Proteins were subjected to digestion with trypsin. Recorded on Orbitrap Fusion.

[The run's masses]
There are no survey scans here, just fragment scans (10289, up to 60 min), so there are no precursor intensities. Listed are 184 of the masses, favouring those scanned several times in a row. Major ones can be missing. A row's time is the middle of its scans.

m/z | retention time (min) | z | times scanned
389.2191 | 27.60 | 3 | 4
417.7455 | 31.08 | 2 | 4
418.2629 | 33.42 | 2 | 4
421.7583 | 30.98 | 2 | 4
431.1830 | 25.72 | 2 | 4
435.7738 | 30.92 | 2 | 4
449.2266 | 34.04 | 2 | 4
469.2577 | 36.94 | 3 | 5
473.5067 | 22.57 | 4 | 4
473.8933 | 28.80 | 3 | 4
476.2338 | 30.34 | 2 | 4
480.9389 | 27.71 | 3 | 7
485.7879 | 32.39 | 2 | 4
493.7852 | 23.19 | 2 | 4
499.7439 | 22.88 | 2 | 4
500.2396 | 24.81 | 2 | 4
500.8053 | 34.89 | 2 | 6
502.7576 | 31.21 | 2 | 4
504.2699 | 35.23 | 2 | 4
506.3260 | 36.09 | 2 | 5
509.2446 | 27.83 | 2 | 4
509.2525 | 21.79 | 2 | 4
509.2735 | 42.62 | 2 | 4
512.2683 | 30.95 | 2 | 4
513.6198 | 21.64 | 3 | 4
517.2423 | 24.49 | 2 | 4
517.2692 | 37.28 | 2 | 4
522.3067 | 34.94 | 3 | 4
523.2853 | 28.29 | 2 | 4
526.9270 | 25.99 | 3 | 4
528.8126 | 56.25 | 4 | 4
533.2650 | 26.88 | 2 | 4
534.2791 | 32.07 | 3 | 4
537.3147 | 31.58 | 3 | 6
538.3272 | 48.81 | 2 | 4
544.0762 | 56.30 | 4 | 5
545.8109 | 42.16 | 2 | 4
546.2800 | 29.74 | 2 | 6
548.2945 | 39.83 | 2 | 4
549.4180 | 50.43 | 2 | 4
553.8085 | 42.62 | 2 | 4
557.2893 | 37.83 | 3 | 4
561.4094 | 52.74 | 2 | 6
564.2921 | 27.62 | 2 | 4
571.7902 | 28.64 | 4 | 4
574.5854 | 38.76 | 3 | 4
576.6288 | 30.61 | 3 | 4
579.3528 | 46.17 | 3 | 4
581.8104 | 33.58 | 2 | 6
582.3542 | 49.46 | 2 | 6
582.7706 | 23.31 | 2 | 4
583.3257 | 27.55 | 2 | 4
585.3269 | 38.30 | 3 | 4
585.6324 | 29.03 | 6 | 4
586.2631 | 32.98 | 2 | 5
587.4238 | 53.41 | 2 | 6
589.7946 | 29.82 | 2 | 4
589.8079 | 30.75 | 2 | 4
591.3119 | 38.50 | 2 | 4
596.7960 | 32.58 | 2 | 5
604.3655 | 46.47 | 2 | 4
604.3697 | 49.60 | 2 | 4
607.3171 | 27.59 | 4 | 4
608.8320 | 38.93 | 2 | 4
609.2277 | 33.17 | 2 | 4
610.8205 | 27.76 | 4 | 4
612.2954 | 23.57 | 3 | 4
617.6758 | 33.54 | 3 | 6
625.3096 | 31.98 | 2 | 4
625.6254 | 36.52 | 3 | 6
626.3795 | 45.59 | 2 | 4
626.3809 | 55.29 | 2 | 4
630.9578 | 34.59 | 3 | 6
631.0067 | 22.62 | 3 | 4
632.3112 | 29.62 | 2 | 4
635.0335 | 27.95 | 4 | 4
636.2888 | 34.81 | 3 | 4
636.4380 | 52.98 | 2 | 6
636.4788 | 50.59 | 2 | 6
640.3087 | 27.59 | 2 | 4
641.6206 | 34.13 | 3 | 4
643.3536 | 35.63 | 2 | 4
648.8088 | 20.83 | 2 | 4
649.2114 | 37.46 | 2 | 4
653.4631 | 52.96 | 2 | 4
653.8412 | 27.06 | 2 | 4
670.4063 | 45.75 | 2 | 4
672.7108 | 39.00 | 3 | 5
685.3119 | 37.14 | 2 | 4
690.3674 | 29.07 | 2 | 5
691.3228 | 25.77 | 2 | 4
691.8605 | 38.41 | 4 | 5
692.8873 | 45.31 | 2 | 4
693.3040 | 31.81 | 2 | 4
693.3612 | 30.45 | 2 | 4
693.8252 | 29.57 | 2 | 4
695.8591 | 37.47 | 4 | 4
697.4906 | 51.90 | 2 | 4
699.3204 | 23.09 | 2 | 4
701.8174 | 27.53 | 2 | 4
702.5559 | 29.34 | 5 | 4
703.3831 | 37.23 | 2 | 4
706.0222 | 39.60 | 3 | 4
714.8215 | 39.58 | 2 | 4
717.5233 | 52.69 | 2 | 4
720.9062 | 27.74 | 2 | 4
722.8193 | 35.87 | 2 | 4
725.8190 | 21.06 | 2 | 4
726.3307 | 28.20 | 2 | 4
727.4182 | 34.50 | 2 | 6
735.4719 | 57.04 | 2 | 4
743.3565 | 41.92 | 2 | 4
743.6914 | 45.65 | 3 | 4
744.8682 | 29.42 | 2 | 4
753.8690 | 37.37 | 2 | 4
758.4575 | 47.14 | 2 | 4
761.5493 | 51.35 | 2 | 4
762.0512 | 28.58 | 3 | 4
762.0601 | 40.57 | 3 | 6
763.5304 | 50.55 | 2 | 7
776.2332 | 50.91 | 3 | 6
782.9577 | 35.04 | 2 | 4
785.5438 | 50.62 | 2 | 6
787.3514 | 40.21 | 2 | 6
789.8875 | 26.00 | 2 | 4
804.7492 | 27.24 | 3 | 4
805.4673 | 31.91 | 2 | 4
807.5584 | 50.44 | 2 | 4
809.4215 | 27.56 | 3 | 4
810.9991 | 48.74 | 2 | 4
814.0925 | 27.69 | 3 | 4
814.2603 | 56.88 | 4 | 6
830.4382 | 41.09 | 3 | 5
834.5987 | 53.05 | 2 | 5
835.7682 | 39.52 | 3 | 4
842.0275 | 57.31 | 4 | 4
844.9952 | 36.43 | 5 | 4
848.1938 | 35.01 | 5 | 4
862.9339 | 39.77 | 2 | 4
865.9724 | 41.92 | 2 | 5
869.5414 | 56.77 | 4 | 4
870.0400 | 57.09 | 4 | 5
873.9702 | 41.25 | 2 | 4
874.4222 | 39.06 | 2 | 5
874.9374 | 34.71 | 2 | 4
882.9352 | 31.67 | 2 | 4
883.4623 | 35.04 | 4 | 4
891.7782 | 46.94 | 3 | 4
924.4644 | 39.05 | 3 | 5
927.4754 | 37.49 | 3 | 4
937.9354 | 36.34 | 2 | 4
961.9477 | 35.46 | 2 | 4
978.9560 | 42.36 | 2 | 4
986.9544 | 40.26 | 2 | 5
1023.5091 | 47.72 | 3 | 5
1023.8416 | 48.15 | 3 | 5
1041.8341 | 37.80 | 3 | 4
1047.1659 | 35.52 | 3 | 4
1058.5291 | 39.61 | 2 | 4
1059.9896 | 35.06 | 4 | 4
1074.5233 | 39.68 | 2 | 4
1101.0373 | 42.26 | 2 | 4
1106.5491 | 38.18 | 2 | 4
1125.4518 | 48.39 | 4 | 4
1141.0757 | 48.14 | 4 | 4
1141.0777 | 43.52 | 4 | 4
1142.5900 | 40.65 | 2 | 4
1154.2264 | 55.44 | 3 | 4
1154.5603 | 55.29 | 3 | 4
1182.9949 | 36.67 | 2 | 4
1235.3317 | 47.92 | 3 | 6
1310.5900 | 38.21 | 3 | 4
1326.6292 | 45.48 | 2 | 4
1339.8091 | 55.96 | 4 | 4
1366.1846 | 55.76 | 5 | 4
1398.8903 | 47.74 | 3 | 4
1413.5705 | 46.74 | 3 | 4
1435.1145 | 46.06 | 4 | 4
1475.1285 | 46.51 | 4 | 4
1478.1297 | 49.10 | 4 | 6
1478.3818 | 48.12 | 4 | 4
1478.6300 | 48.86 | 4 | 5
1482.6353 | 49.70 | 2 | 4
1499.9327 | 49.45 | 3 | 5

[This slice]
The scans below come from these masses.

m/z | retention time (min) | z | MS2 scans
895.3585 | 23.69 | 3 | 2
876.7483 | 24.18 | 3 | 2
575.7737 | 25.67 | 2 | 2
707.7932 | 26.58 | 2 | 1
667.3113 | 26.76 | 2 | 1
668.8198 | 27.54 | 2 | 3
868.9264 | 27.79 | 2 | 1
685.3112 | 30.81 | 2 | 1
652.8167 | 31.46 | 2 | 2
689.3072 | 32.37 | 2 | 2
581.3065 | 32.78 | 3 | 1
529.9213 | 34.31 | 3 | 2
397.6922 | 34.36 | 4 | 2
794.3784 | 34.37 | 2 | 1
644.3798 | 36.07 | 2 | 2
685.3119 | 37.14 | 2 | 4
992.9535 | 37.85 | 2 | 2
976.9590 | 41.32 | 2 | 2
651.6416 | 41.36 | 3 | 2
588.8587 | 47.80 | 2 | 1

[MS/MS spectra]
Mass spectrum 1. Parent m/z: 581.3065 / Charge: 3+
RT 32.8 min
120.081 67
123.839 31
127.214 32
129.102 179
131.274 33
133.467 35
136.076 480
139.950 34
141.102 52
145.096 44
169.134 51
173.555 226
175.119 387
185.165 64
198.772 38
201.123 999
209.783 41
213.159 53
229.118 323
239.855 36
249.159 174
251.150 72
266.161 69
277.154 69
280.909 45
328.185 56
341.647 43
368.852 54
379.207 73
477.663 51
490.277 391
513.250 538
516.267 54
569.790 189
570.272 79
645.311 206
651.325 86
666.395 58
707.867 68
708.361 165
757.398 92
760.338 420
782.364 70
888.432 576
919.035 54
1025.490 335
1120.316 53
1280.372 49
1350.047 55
ID: DLVLYLHKDEHGFR
Conf.: almost certain
Identified fragments:
175.119 y1
379.207 y3
516.267 y4
645.311 y5
760.338 y6
888.432 y7
1025.490 y8
513.250 y8²⁺
569.790 y9²⁺
651.325 y10²⁺
707.867 y11²⁺
757.398 y12²⁺
229.118 b2
328.185 b3
201.123 a2
185.165 internal-LV-CO
213.159 internal-LV
249.159 internal-LY-CO
251.150 internal-LH
266.161 internal-HK
277.154 internal-LY
120.081 Imm-F
136.076 Imm-Y

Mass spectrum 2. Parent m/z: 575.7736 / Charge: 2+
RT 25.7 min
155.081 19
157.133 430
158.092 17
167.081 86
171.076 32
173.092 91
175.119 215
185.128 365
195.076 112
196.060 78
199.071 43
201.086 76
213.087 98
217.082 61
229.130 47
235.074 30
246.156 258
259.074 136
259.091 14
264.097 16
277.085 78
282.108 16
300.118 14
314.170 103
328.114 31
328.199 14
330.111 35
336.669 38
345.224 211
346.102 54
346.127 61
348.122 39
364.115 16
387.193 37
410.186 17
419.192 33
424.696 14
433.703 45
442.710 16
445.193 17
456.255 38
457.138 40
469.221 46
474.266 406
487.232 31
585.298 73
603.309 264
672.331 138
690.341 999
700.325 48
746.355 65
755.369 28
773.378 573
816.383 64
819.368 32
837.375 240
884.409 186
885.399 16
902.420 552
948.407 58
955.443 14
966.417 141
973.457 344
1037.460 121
ID: no peptide assigned

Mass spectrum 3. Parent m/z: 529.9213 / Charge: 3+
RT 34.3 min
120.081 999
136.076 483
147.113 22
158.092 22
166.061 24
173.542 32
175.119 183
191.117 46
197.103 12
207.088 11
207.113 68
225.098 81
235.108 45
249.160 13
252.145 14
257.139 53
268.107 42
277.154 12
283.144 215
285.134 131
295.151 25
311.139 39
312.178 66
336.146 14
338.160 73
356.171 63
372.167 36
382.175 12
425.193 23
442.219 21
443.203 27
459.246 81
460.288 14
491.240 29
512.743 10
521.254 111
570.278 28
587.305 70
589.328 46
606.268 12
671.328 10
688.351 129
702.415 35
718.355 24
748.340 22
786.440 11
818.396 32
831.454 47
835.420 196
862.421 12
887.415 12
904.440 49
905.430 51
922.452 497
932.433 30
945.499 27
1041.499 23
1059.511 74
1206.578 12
ID: FYAFHSFTQFHR
Conf.: almost certain
Identified fragments:
175.119 y1
312.178 y2
459.246 y3
587.305 y4
688.351 y5
835.420 y6
922.452 y7
1059.511 y8
1206.578 y9
311.139 b2
382.175 b3
158.092 y1-NH3
295.151 y2-NH3
442.219 y3-NH3
570.278 y4-NH3
671.328 y5-NH3
818.396 y6-NH3
904.440 y7-H2O
905.430 y7-NH3
1041.499 y8-H2O
521.254 y8-H2O²⁺
283.144 a2
197.103 internal-HS-CO
207.088 internal-HS-H2O
207.113 internal-YA-CO
225.098 internal-HS
235.108 internal-YA
257.139 internal-FH-CO
285.134 internal-FH
356.171 internal-AFH
372.167 internal-FHS
443.203 internal-AFHS
120.081 Imm-F
136.076 Imm-Y

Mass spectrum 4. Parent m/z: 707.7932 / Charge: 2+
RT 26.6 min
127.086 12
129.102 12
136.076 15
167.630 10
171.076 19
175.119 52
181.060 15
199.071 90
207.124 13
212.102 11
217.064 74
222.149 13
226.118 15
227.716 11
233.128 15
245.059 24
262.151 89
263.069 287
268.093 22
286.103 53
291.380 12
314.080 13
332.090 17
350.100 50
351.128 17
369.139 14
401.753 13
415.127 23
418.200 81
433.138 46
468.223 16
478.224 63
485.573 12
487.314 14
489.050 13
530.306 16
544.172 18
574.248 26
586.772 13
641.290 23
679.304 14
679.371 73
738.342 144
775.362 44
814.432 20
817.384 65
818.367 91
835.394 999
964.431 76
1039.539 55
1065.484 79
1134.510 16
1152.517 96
ID: M[+15.9949]DSTEPPYSESR
Conf.: almost certain
Identified fragments:
175.119 y1
262.151 y2
478.224 y4
641.290 y5
738.342 y6
835.394 y7
418.200 y7²⁺
964.431 y8
1065.484 y9
1152.517 y10
263.069 b2
350.100 b3
817.384 y7-H2O
818.367 y7-NH3
1134.510 y10-H2O
199.071 b2-CH4SO
245.059 b2-H2O
286.103 b3-CH4SO
332.090 b3-H2O
433.138 b4-H2O
574.248 internal-PPYSE
136.076 Imm-Y

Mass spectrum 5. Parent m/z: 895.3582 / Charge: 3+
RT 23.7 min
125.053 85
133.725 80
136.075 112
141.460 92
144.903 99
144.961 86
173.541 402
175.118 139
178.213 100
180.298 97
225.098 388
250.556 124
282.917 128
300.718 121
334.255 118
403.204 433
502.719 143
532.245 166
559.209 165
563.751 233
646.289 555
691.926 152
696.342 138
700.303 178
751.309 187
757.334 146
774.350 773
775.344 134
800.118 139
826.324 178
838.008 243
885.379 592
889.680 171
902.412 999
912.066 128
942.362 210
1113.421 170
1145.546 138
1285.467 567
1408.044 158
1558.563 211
ID: GDDRDGYYGNGDTGDSHQQNENGGR
Conf.: highly likely
Identified fragments:
175.118 y1
403.204 y4
532.245 y5
646.289 y6
774.350 y7
902.412 y8
563.751 y10²⁺
700.303 y13²⁺
838.008 y23³⁺
559.209 b5
942.362 b8
1113.421 b10
1285.467 b12
1558.563 b15
885.379 y8-NH3
889.680 parent-NH3³⁺
225.098 internal-SH
136.075 Imm-Y

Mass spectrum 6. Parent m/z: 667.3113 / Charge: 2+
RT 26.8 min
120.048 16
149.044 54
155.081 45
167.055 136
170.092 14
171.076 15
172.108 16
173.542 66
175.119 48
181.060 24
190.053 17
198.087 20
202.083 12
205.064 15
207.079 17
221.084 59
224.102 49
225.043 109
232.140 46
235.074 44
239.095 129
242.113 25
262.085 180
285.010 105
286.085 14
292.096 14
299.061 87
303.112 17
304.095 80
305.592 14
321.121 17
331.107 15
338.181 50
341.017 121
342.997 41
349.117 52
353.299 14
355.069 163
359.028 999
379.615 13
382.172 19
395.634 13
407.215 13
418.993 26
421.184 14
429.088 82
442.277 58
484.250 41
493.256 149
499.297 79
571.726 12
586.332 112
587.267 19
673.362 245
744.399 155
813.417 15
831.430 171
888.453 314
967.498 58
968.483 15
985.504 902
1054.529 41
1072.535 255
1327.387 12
ID: GGM[+15.9949]SPGSASSGPLGR
Conf.: almost certain
Identified fragments:
175.119 y1
232.140 y2
442.277 y4
499.297 y5
586.332 y6
673.362 y7
744.399 y8
831.430 y9
888.453 y10
985.504 y11
493.256 y11²⁺
1072.535 y12
262.085 b3
349.117 b4
813.417 y9-H2O
407.215 y9-H2O²⁺
967.498 y11-H2O
968.483 y11-NH3
484.250 y11-H2O²⁺
1054.529 y12-H2O
198.087 b3-CH4SO
331.107 b4-H2O
382.172 b5-CH4SO
321.121 a4
155.081 internal-PG
205.064 internal-GM[+15.9949]
207.079 internal-M[+15.9949]S-CO
224.102 internal-SPG-H2O
235.074 internal-M[+15.9949]S
242.113 internal-SPG
292.096 internal-GM[+15.9949]S

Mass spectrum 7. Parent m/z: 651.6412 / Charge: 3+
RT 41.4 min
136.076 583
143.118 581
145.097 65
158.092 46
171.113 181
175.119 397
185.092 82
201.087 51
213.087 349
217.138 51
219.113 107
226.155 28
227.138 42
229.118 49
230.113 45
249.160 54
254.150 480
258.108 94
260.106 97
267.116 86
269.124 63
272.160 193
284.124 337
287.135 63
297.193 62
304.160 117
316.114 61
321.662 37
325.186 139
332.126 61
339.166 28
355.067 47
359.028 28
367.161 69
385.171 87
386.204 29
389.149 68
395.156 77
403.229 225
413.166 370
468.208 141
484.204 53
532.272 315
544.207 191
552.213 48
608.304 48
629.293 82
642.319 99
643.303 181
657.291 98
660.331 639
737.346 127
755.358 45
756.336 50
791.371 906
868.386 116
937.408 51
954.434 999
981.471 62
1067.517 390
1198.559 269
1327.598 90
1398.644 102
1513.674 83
ID: GLTAPDAEMLYMQEVER
Conf.: almost certain
Identified fragments:
175.119 y1
304.160 y2
403.229 y3
532.272 y4
660.331 y5
791.371 y6
954.434 y7
1067.517 y8
1198.559 y9
1327.598 y10
1398.644 y11
1513.674 y12
171.113 b2
272.160 b3
755.358 b8
158.092 y1-NH3
287.135 y2-NH3
386.204 y3-NH3
642.319 y5-H2O
643.303 y5-NH3
321.662 y5-H2O²⁺
937.408 y7-NH3
254.150 b3-H2O
325.186 b4-H2O
608.304 b7-H2O
737.346 b8-H2O
868.386 b9-H2O
981.471 b10-H2O
143.118 a2
185.092 internal-PD-CO
201.087 internal-AE
213.087 internal-PD
229.118 internal-EV
230.113 internal-QE-CO
258.108 internal-QE
260.106 internal-MQ
284.124 internal-APD
316.114 internal-DAE
332.126 internal-AEM
385.171 internal-TAPD
389.149 internal-MQE
413.166 internal-PDAE
544.207 internal-PDAEM
552.213 internal-YMQE
657.291 internal-PDAEML
136.076 Imm-Y

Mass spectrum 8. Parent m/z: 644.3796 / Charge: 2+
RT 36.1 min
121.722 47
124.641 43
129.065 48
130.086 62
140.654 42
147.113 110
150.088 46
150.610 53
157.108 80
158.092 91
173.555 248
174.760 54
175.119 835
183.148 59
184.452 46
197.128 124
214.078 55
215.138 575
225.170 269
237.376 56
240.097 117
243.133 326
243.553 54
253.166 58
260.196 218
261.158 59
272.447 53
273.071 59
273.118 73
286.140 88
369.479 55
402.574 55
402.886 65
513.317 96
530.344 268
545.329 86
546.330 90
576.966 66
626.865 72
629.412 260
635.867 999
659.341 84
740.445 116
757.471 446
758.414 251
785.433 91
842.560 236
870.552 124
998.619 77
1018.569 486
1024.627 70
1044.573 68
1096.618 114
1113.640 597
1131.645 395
ID: RLFLVQLQDR
Conf.: almost certain
Identified fragments:
175.119 y1
659.341 y5
758.414 y6
1018.569 y8
1131.645 y9
530.344 b4
629.412 b5
757.471 b6
870.552 b7
998.619 b8
1113.640 b9
157.108 y1-H2O
158.092 y1-NH3
273.118 y2-NH3
253.166 b2-NH3
513.317 b4-NH3
740.445 b6-NH3
1096.618 b9-NH3
842.560 a7
635.867 parent-NH3²⁺
261.158 internal-LF

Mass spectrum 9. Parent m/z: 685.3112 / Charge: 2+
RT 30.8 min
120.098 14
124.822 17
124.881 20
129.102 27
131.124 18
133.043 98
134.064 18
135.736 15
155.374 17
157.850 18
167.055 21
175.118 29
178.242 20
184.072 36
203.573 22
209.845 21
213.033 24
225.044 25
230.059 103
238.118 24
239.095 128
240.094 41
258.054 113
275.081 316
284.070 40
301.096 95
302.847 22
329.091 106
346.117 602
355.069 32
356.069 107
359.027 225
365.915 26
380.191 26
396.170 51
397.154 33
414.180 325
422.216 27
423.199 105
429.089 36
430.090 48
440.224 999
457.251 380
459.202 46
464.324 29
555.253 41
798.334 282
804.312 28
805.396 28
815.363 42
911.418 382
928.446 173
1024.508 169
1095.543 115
ID: C[+57.0215]NAIINEDPN[-17.0265]AR
Conf.: more likely than not
Identified fragments:
175.118 y1
440.224 y4
555.253 y5
798.334 y7
911.418 y8
1024.508 y9
1095.543 y10
275.081 b2
346.117 b3
459.202 b4
815.363 b7
422.216 y4-H2O
423.199 y4-NH3
258.054 b2-NH3
329.091 b3-NH3
133.043 a1

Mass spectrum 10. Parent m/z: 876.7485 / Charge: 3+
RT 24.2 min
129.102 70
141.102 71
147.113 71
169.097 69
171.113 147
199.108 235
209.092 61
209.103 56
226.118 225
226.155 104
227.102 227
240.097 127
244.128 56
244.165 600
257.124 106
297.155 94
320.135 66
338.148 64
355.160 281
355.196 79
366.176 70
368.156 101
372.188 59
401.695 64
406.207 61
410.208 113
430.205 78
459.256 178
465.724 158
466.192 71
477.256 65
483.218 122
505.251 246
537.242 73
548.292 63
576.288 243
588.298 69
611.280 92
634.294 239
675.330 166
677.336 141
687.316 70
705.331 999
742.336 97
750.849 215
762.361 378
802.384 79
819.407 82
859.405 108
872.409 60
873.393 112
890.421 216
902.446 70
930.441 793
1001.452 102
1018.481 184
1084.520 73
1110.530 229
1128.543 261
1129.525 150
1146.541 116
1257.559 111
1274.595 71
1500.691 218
ID: APAQHAEPQPTPEQQQQSSESQPK
Conf.: almost certain
Identified fragments:
147.113 y1
244.165 y2
459.256 y4
588.298 y5
675.330 y6
762.361 y7
890.421 y8
1018.481 y9
1146.541 y10
1274.595 y11
1500.691 y13
750.849 y13²⁺
169.097 b2
505.251 b5
576.288 b6
705.331 b7
802.384 b8
401.695 b8²⁺
930.441 b9
465.724 b9²⁺
1128.543 b11
129.102 y1-H2O
226.155 y2-H2O
355.196 y3-NH3
872.409 y8-H2O
873.393 y8-NH3
1001.452 y9-NH3
1257.559 y11-NH3
742.336 y13-NH3²⁺
687.316 b7-H2O
1110.530 b11-H2O
141.102 a2
477.256 a5
548.292 a6
677.336 a7
902.446 a9
171.113 internal-PT-CO
199.108 internal-PT
209.092 internal-EP-H2O
209.103 internal-HA
226.118 internal-PQ
227.102 internal-EP
257.124 internal-QQ
297.155 internal-PAQ
320.135 internal-HAE-H2O
338.148 internal-HAE
355.160 internal-EPQ
483.218 internal-PEQQ
611.280 internal-PEQQQ
634.294 internal-PAQHAE

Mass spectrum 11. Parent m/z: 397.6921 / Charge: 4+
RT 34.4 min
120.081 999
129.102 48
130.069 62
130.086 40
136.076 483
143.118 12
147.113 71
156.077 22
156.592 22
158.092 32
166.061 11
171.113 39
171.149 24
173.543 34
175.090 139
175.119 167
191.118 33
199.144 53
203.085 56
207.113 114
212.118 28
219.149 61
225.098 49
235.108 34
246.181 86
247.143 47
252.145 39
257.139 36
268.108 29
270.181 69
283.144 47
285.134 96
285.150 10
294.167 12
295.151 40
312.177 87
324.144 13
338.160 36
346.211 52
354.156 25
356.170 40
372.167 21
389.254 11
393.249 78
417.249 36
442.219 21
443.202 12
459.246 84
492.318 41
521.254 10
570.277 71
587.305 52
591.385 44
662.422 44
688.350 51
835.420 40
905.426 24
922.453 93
The same neutral mass as scan 3, in a different charge state and at about the same time. Shared peaks include scan 3's y1, y2, y3, y4, y5, y6 and y7.
ID: FYAFHSFTQFHR
Conf.: almost certain
Identified fragments:
175.119 y1
312.177 y2
156.592 y2²⁺
459.246 y3
587.305 y4
688.350 y5
835.420 y6
922.453 y7
158.092 y1-NH3
294.167 y2-H2O
295.151 y2-NH3
442.219 y3-NH3
570.277 y4-NH3
905.426 y7-NH3
521.254 y8-H2O²⁺
283.144 a2
207.113 internal-YA-CO
225.098 internal-HS
235.108 internal-YA
257.139 internal-FH-CO
285.134 internal-FH
354.156 internal-FHS-H2O
356.170 internal-AFH
372.167 internal-FHS
443.202 internal-AFHS
120.081 Imm-F
136.076 Imm-Y

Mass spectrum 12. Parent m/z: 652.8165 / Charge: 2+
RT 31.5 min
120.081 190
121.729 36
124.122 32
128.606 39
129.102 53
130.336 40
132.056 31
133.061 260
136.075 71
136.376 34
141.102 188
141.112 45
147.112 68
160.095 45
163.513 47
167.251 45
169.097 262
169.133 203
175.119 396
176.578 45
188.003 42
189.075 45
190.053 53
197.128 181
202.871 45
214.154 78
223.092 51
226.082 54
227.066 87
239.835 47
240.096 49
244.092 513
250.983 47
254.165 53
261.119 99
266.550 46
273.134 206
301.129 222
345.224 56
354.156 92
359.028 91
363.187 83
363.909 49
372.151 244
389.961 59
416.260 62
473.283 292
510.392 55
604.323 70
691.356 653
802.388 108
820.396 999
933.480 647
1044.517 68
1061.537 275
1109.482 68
ID: DQQIESMGAVAR
Conf.: almost certain
Identified fragments:
175.119 y1
345.224 y3
416.260 y4
473.283 y5
604.323 y6
691.356 y7
820.396 y8
933.480 y9
1061.537 y10
244.092 b2
372.151 b3
802.388 y8-H2O
1044.517 y10-NH3
226.082 b2-H2O
227.066 b2-NH3

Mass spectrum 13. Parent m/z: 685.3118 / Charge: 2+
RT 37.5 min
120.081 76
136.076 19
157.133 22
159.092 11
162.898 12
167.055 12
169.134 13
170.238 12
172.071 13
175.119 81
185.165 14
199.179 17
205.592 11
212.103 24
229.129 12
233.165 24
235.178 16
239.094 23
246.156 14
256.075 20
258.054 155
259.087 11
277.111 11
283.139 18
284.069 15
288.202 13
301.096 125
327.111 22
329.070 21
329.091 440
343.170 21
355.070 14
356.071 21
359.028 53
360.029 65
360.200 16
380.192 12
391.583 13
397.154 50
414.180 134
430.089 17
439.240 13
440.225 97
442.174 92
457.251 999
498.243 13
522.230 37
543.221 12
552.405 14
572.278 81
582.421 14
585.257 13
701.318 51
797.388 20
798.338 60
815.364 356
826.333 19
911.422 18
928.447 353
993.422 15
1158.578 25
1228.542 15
ID: C[+57.0215]N[-17.0265]AIINEDPNAR
Conf.: more likely than not
Identified fragments:
175.119 y1
246.156 y2
360.200 y3
457.251 y4
572.278 y5
701.318 y6
815.364 y7
928.447 y8
258.054 b2
329.091 b3
442.174 b4
798.338 b7
229.129 y2-NH3
343.170 y3-NH3
439.240 y4-H2O
440.225 y4-NH3
911.422 y8-NH3
301.096 a3
414.180 a4
212.103 internal-PN
283.139 internal-PNA

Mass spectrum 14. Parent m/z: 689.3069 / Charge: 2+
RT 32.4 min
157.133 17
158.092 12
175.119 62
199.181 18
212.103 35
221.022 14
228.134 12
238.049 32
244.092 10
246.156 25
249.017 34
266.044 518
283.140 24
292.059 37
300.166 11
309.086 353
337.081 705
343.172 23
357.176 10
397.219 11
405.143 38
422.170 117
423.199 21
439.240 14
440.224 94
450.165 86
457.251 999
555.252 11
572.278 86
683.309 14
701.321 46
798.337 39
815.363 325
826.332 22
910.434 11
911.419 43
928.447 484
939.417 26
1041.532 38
ID: C[+47.9847]NAIINEDPNAR
Conf.: highly likely
Identified fragments:
175.119 y1
246.156 y2
457.251 y4
572.278 y5
701.321 y6
815.363 y7
928.447 y8
1041.532 y9
266.044 b2
337.081 b3
450.165 b4
158.092 y1-NH3
343.172 y3-NH3
439.240 y4-H2O
440.224 y4-NH3
555.252 y5-NH3
683.309 y6-H2O
798.337 y7-NH3
910.434 y8-H2O
911.419 y8-NH3
249.017 b2-NH3
238.049 a2
309.086 a3
422.170 a4
212.103 internal-PN
228.134 internal-IN
244.092 internal-NE
283.140 internal-PNA
357.176 internal-INE

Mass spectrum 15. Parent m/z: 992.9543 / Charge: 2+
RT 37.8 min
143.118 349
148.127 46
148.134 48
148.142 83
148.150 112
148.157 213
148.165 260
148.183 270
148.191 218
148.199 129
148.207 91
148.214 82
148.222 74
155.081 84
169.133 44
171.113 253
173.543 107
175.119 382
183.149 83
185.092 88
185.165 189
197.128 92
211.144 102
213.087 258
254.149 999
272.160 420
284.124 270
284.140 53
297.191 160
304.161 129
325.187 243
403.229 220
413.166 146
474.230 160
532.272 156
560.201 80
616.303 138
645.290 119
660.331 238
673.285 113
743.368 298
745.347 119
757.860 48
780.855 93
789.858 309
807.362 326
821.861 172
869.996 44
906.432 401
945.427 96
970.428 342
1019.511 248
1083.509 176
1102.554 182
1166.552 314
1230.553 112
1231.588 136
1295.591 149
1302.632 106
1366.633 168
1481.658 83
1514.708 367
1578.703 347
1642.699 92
Relative to scan 7, the neutral mass is about 31.99 Da heavier. Recurring here: that scan's b2, b3, y1, y2, y3, y4 and y5. Moved by the same mass: that scan's y9 to 1230.553.
ID: GLTAPDAEM[+15.9949]LYM[+15.9949]QEVER
Conf.: almost certain
Identified fragments:
175.119 y1
304.161 y2
403.229 y3
532.272 y4
660.331 y5
807.362 y6
970.428 y7
1083.509 y8
1230.553 y9
1642.699 y13
821.861 y13²⁺
171.113 b2
272.160 b3
743.368 y6-CH4SO
906.432 y7-CH4SO
1019.511 y8-CH4SO
1166.552 y9-CH4SO
1295.591 y10-CH4SO
1366.633 y11-CH4SO
1481.658 y12-CH4SO
1578.703 y13-CH4SO
789.858 y13-CH4SO²⁺
254.149 b3-H2O
325.187 b4-H2O
143.118 a2
284.124 internal-APD
413.166 internal-PDAE
560.201 internal-PDAEM[+15.9949]
673.285 internal-PDAEM[+15.9949]L

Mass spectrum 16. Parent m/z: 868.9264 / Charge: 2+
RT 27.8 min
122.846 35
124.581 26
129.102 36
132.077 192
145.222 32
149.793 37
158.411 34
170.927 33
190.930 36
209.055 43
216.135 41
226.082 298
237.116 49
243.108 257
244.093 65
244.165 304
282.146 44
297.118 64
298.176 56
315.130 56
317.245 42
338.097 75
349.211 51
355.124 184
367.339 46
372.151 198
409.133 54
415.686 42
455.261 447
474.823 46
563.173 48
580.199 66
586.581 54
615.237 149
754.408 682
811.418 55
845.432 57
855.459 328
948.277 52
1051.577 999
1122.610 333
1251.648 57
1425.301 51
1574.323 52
ID: NQENEAPVTPTTPNPK
Conf.: almost certain
Identified fragments:
244.165 y2
455.261 y4
754.408 y7
855.459 y8
1051.577 y10
1122.610 y11
1251.648 y12
243.108 b2
372.151 b3
615.237 b5
129.102 y1-H2O
226.082 b2-NH3
355.124 b3-NH3
244.093 internal-EN
297.118 internal-NEA-H2O
298.176 internal-PVT
315.130 internal-NEA

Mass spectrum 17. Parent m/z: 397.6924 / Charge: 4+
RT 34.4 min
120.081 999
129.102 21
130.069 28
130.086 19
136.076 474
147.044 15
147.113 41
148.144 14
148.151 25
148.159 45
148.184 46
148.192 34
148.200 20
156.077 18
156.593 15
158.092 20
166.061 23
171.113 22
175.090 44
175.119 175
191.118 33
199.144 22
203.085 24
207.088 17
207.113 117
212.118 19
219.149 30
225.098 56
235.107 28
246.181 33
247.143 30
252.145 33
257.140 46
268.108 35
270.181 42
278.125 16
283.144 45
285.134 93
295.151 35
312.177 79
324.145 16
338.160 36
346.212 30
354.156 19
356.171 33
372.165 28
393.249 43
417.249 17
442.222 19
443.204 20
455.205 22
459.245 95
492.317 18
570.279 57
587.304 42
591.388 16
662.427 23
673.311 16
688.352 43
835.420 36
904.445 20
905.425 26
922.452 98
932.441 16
The same precursor as scan 11 and at about the same time. Shared peaks include scan 11's y1, y2, y2²⁺, y3, y4, y5, y6 and y7.
ID: FYAFHSFTQFHR
Conf.: almost certain
Identified fragments:
175.119 y1
312.177 y2
156.593 y2²⁺
459.245 y3
587.304 y4
688.352 y5
835.420 y6
922.452 y7
158.092 y1-NH3
295.151 y2-NH3
442.222 y3-NH3
570.279 y4-NH3
904.445 y7-H2O
905.425 y7-NH3
283.144 a2
207.088 internal-HS-H2O
207.113 internal-YA-CO
225.098 internal-HS
235.107 internal-YA
257.140 internal-FH-CO
285.134 internal-FH
354.156 internal-FHS-H2O
356.171 internal-AFH
372.165 internal-FHS
443.204 internal-AFHS
120.081 Imm-F
136.076 Imm-Y

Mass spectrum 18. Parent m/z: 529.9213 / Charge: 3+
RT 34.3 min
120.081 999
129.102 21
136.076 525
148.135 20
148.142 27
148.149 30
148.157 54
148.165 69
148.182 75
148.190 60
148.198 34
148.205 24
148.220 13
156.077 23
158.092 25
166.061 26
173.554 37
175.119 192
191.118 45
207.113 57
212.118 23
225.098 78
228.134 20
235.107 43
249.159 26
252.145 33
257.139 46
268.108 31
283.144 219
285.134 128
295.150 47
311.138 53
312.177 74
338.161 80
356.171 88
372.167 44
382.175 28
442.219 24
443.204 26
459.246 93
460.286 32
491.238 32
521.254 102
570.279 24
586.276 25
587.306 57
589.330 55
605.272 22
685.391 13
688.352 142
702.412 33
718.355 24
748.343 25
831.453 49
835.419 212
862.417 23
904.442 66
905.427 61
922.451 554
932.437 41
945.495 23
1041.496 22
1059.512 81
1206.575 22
The same precursor as scan 3 and at about the same time. Recurring here: scan 3's y2, y3, y4, y5, y6, y7, y8 and y9.
ID: FYAFHSFTQFHR
Conf.: almost certain
Identified fragments:
175.119 y1
312.177 y2
459.246 y3
587.306 y4
688.352 y5
835.419 y6
922.451 y7
1059.512 y8
1206.575 y9
311.138 b2
382.175 b3
158.092 y1-NH3
295.150 y2-NH3
442.219 y3-NH3
570.279 y4-NH3
904.442 y7-H2O
905.427 y7-NH3
1041.496 y8-H2O
521.254 y8-H2O²⁺
283.144 a2
207.113 internal-YA-CO
225.098 internal-HS
235.107 internal-YA
257.139 internal-FH-CO
285.134 internal-FH
356.171 internal-AFH
372.167 internal-FHS
443.204 internal-AFHS
120.081 Imm-F
136.076 Imm-Y

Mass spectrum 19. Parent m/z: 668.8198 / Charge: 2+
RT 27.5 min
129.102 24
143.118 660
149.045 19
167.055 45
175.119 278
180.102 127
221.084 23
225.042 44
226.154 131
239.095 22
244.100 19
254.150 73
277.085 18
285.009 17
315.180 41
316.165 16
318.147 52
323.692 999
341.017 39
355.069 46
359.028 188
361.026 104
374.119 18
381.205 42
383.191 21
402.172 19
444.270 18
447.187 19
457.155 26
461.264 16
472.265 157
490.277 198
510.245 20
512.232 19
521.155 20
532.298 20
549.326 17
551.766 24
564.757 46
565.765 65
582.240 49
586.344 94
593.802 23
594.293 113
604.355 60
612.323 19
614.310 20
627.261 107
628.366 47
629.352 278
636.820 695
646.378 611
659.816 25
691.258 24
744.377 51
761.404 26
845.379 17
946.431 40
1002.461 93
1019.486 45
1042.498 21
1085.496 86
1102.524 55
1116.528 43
ID: unassigned

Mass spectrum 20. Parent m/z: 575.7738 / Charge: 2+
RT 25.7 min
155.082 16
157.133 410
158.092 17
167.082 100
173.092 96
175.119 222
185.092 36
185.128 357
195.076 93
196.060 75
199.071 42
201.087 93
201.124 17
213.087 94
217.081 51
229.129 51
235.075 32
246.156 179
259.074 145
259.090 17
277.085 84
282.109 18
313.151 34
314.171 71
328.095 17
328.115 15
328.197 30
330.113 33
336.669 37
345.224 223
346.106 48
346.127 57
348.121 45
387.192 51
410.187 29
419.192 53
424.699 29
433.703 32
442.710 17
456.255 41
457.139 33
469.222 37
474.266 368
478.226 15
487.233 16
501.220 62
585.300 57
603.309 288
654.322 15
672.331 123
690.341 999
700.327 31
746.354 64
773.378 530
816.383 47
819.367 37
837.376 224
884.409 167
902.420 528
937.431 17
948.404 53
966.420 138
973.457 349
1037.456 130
ID: no reliable match

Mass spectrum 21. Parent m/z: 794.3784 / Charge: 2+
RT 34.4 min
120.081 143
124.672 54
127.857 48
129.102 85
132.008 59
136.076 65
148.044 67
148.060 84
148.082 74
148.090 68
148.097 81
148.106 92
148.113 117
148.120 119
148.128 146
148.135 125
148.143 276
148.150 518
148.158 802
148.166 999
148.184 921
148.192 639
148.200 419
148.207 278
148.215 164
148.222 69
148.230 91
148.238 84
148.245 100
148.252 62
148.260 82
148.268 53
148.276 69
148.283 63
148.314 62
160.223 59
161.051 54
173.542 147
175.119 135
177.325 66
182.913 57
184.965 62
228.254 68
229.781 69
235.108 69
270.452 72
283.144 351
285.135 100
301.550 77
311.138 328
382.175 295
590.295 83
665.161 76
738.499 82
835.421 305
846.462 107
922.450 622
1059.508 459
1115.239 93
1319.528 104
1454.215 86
Same neutral mass as scan 3, at another charge and at about the same time. The peaks in common include that scan's b2, b3, y1, y6, y7 and y8.
ID: FYAFHSFTQFHR
Conf.: almost certain
Identified fragments:
175.119 y1
835.421 y6
922.450 y7
1059.508 y8
311.138 b2
382.175 b3
283.144 a2
120.081 Imm-F
136.076 Imm-Y

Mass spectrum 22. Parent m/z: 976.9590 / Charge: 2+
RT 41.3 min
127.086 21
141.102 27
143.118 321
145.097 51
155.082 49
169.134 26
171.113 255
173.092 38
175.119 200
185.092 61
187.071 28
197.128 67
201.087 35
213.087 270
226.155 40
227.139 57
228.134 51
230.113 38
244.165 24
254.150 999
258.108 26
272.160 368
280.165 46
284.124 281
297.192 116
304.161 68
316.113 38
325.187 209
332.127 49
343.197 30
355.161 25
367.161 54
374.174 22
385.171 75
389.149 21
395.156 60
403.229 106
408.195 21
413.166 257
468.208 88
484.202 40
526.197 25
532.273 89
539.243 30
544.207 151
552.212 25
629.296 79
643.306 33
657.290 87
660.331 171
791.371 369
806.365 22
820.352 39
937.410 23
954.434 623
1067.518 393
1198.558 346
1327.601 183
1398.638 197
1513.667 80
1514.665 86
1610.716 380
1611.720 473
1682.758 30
Same neutral mass as scan 7, at another charge and at about the same time. The peaks in common include that scan's y5, y6, y7, y8, y9, y10, y11 and y12.
ID: GLTAPDAEMLYMQEVER
Conf.: almost certain
Identified fragments:
175.119 y1
304.161 y2
403.229 y3
532.273 y4
660.331 y5
791.371 y6
954.434 y7
1067.518 y8
1198.558 y9
1327.601 y10
1398.638 y11
1513.667 y12
1610.716 y13
171.113 b2
272.160 b3
343.197 b4
643.306 y5-NH3
937.410 y7-NH3
254.150 b3-H2O
325.187 b4-H2O
143.118 a2
244.165 a3
145.097 internal-TA-CO
155.082 internal-TA-H2O
173.092 internal-TA
185.092 internal-PD-CO
187.071 internal-DA
201.087 internal-AE
213.087 internal-PD
230.113 internal-QE-CO
258.108 internal-QE
284.124 internal-APD
316.113 internal-DAE
332.127 internal-AEM
355.161 internal-APDA
374.174 internal-EML
385.171 internal-TAPD
389.149 internal-MQE
408.195 internal-MLY
413.166 internal-PDAE
544.207 internal-PDAEM
552.212 internal-YMQE
657.290 internal-PDAEML
1514.665 y12 iso1
1611.720 y13 iso1

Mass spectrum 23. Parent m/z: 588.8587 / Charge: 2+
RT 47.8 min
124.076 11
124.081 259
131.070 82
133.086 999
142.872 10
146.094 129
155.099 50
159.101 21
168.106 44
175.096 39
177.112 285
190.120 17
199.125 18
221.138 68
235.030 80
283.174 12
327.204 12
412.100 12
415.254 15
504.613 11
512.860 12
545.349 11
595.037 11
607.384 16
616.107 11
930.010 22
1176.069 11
ID: no reliable match

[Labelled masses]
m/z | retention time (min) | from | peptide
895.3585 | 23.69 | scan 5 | GDDRDGYYGNGDTGDSHQQNENGGR
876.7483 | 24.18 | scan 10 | APAQHAEPQPTPEQQQQSSESQPK
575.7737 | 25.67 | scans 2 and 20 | not assigned
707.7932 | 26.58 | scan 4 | M[+15.9949]DSTEPPYSESR
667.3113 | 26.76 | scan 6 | GGM[+15.9949]SPGSASSGPLGR
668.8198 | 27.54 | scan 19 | not assigned
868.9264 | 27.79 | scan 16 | NQENEAPVTPTTPNPK
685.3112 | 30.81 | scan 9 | C[+57.0215]NAIINEDPN[-17.0265]AR (uncertain)
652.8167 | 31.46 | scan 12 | DQQIESMGAVAR
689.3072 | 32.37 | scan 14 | C[+47.9847]NAIINEDPNAR
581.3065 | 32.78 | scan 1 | DLVLYLHKDEHGFR
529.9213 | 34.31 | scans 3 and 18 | FYAFHSFTQFHR
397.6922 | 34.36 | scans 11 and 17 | FYAFHSFTQFHR
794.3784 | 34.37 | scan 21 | FYAFHSFTQFHR
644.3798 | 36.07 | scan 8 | RLFLVQLQDR
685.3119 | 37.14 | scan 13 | C[+57.0215]N[-17.0265]AIINEDPNAR (uncertain)
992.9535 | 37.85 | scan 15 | GLTAPDAEM[+15.9949]LYM[+15.9949]QEVER
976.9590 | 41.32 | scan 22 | GLTAPDAEMLYMQEVER
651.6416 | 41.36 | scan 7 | GLTAPDAEMLYMQEVER
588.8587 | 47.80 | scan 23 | not assigned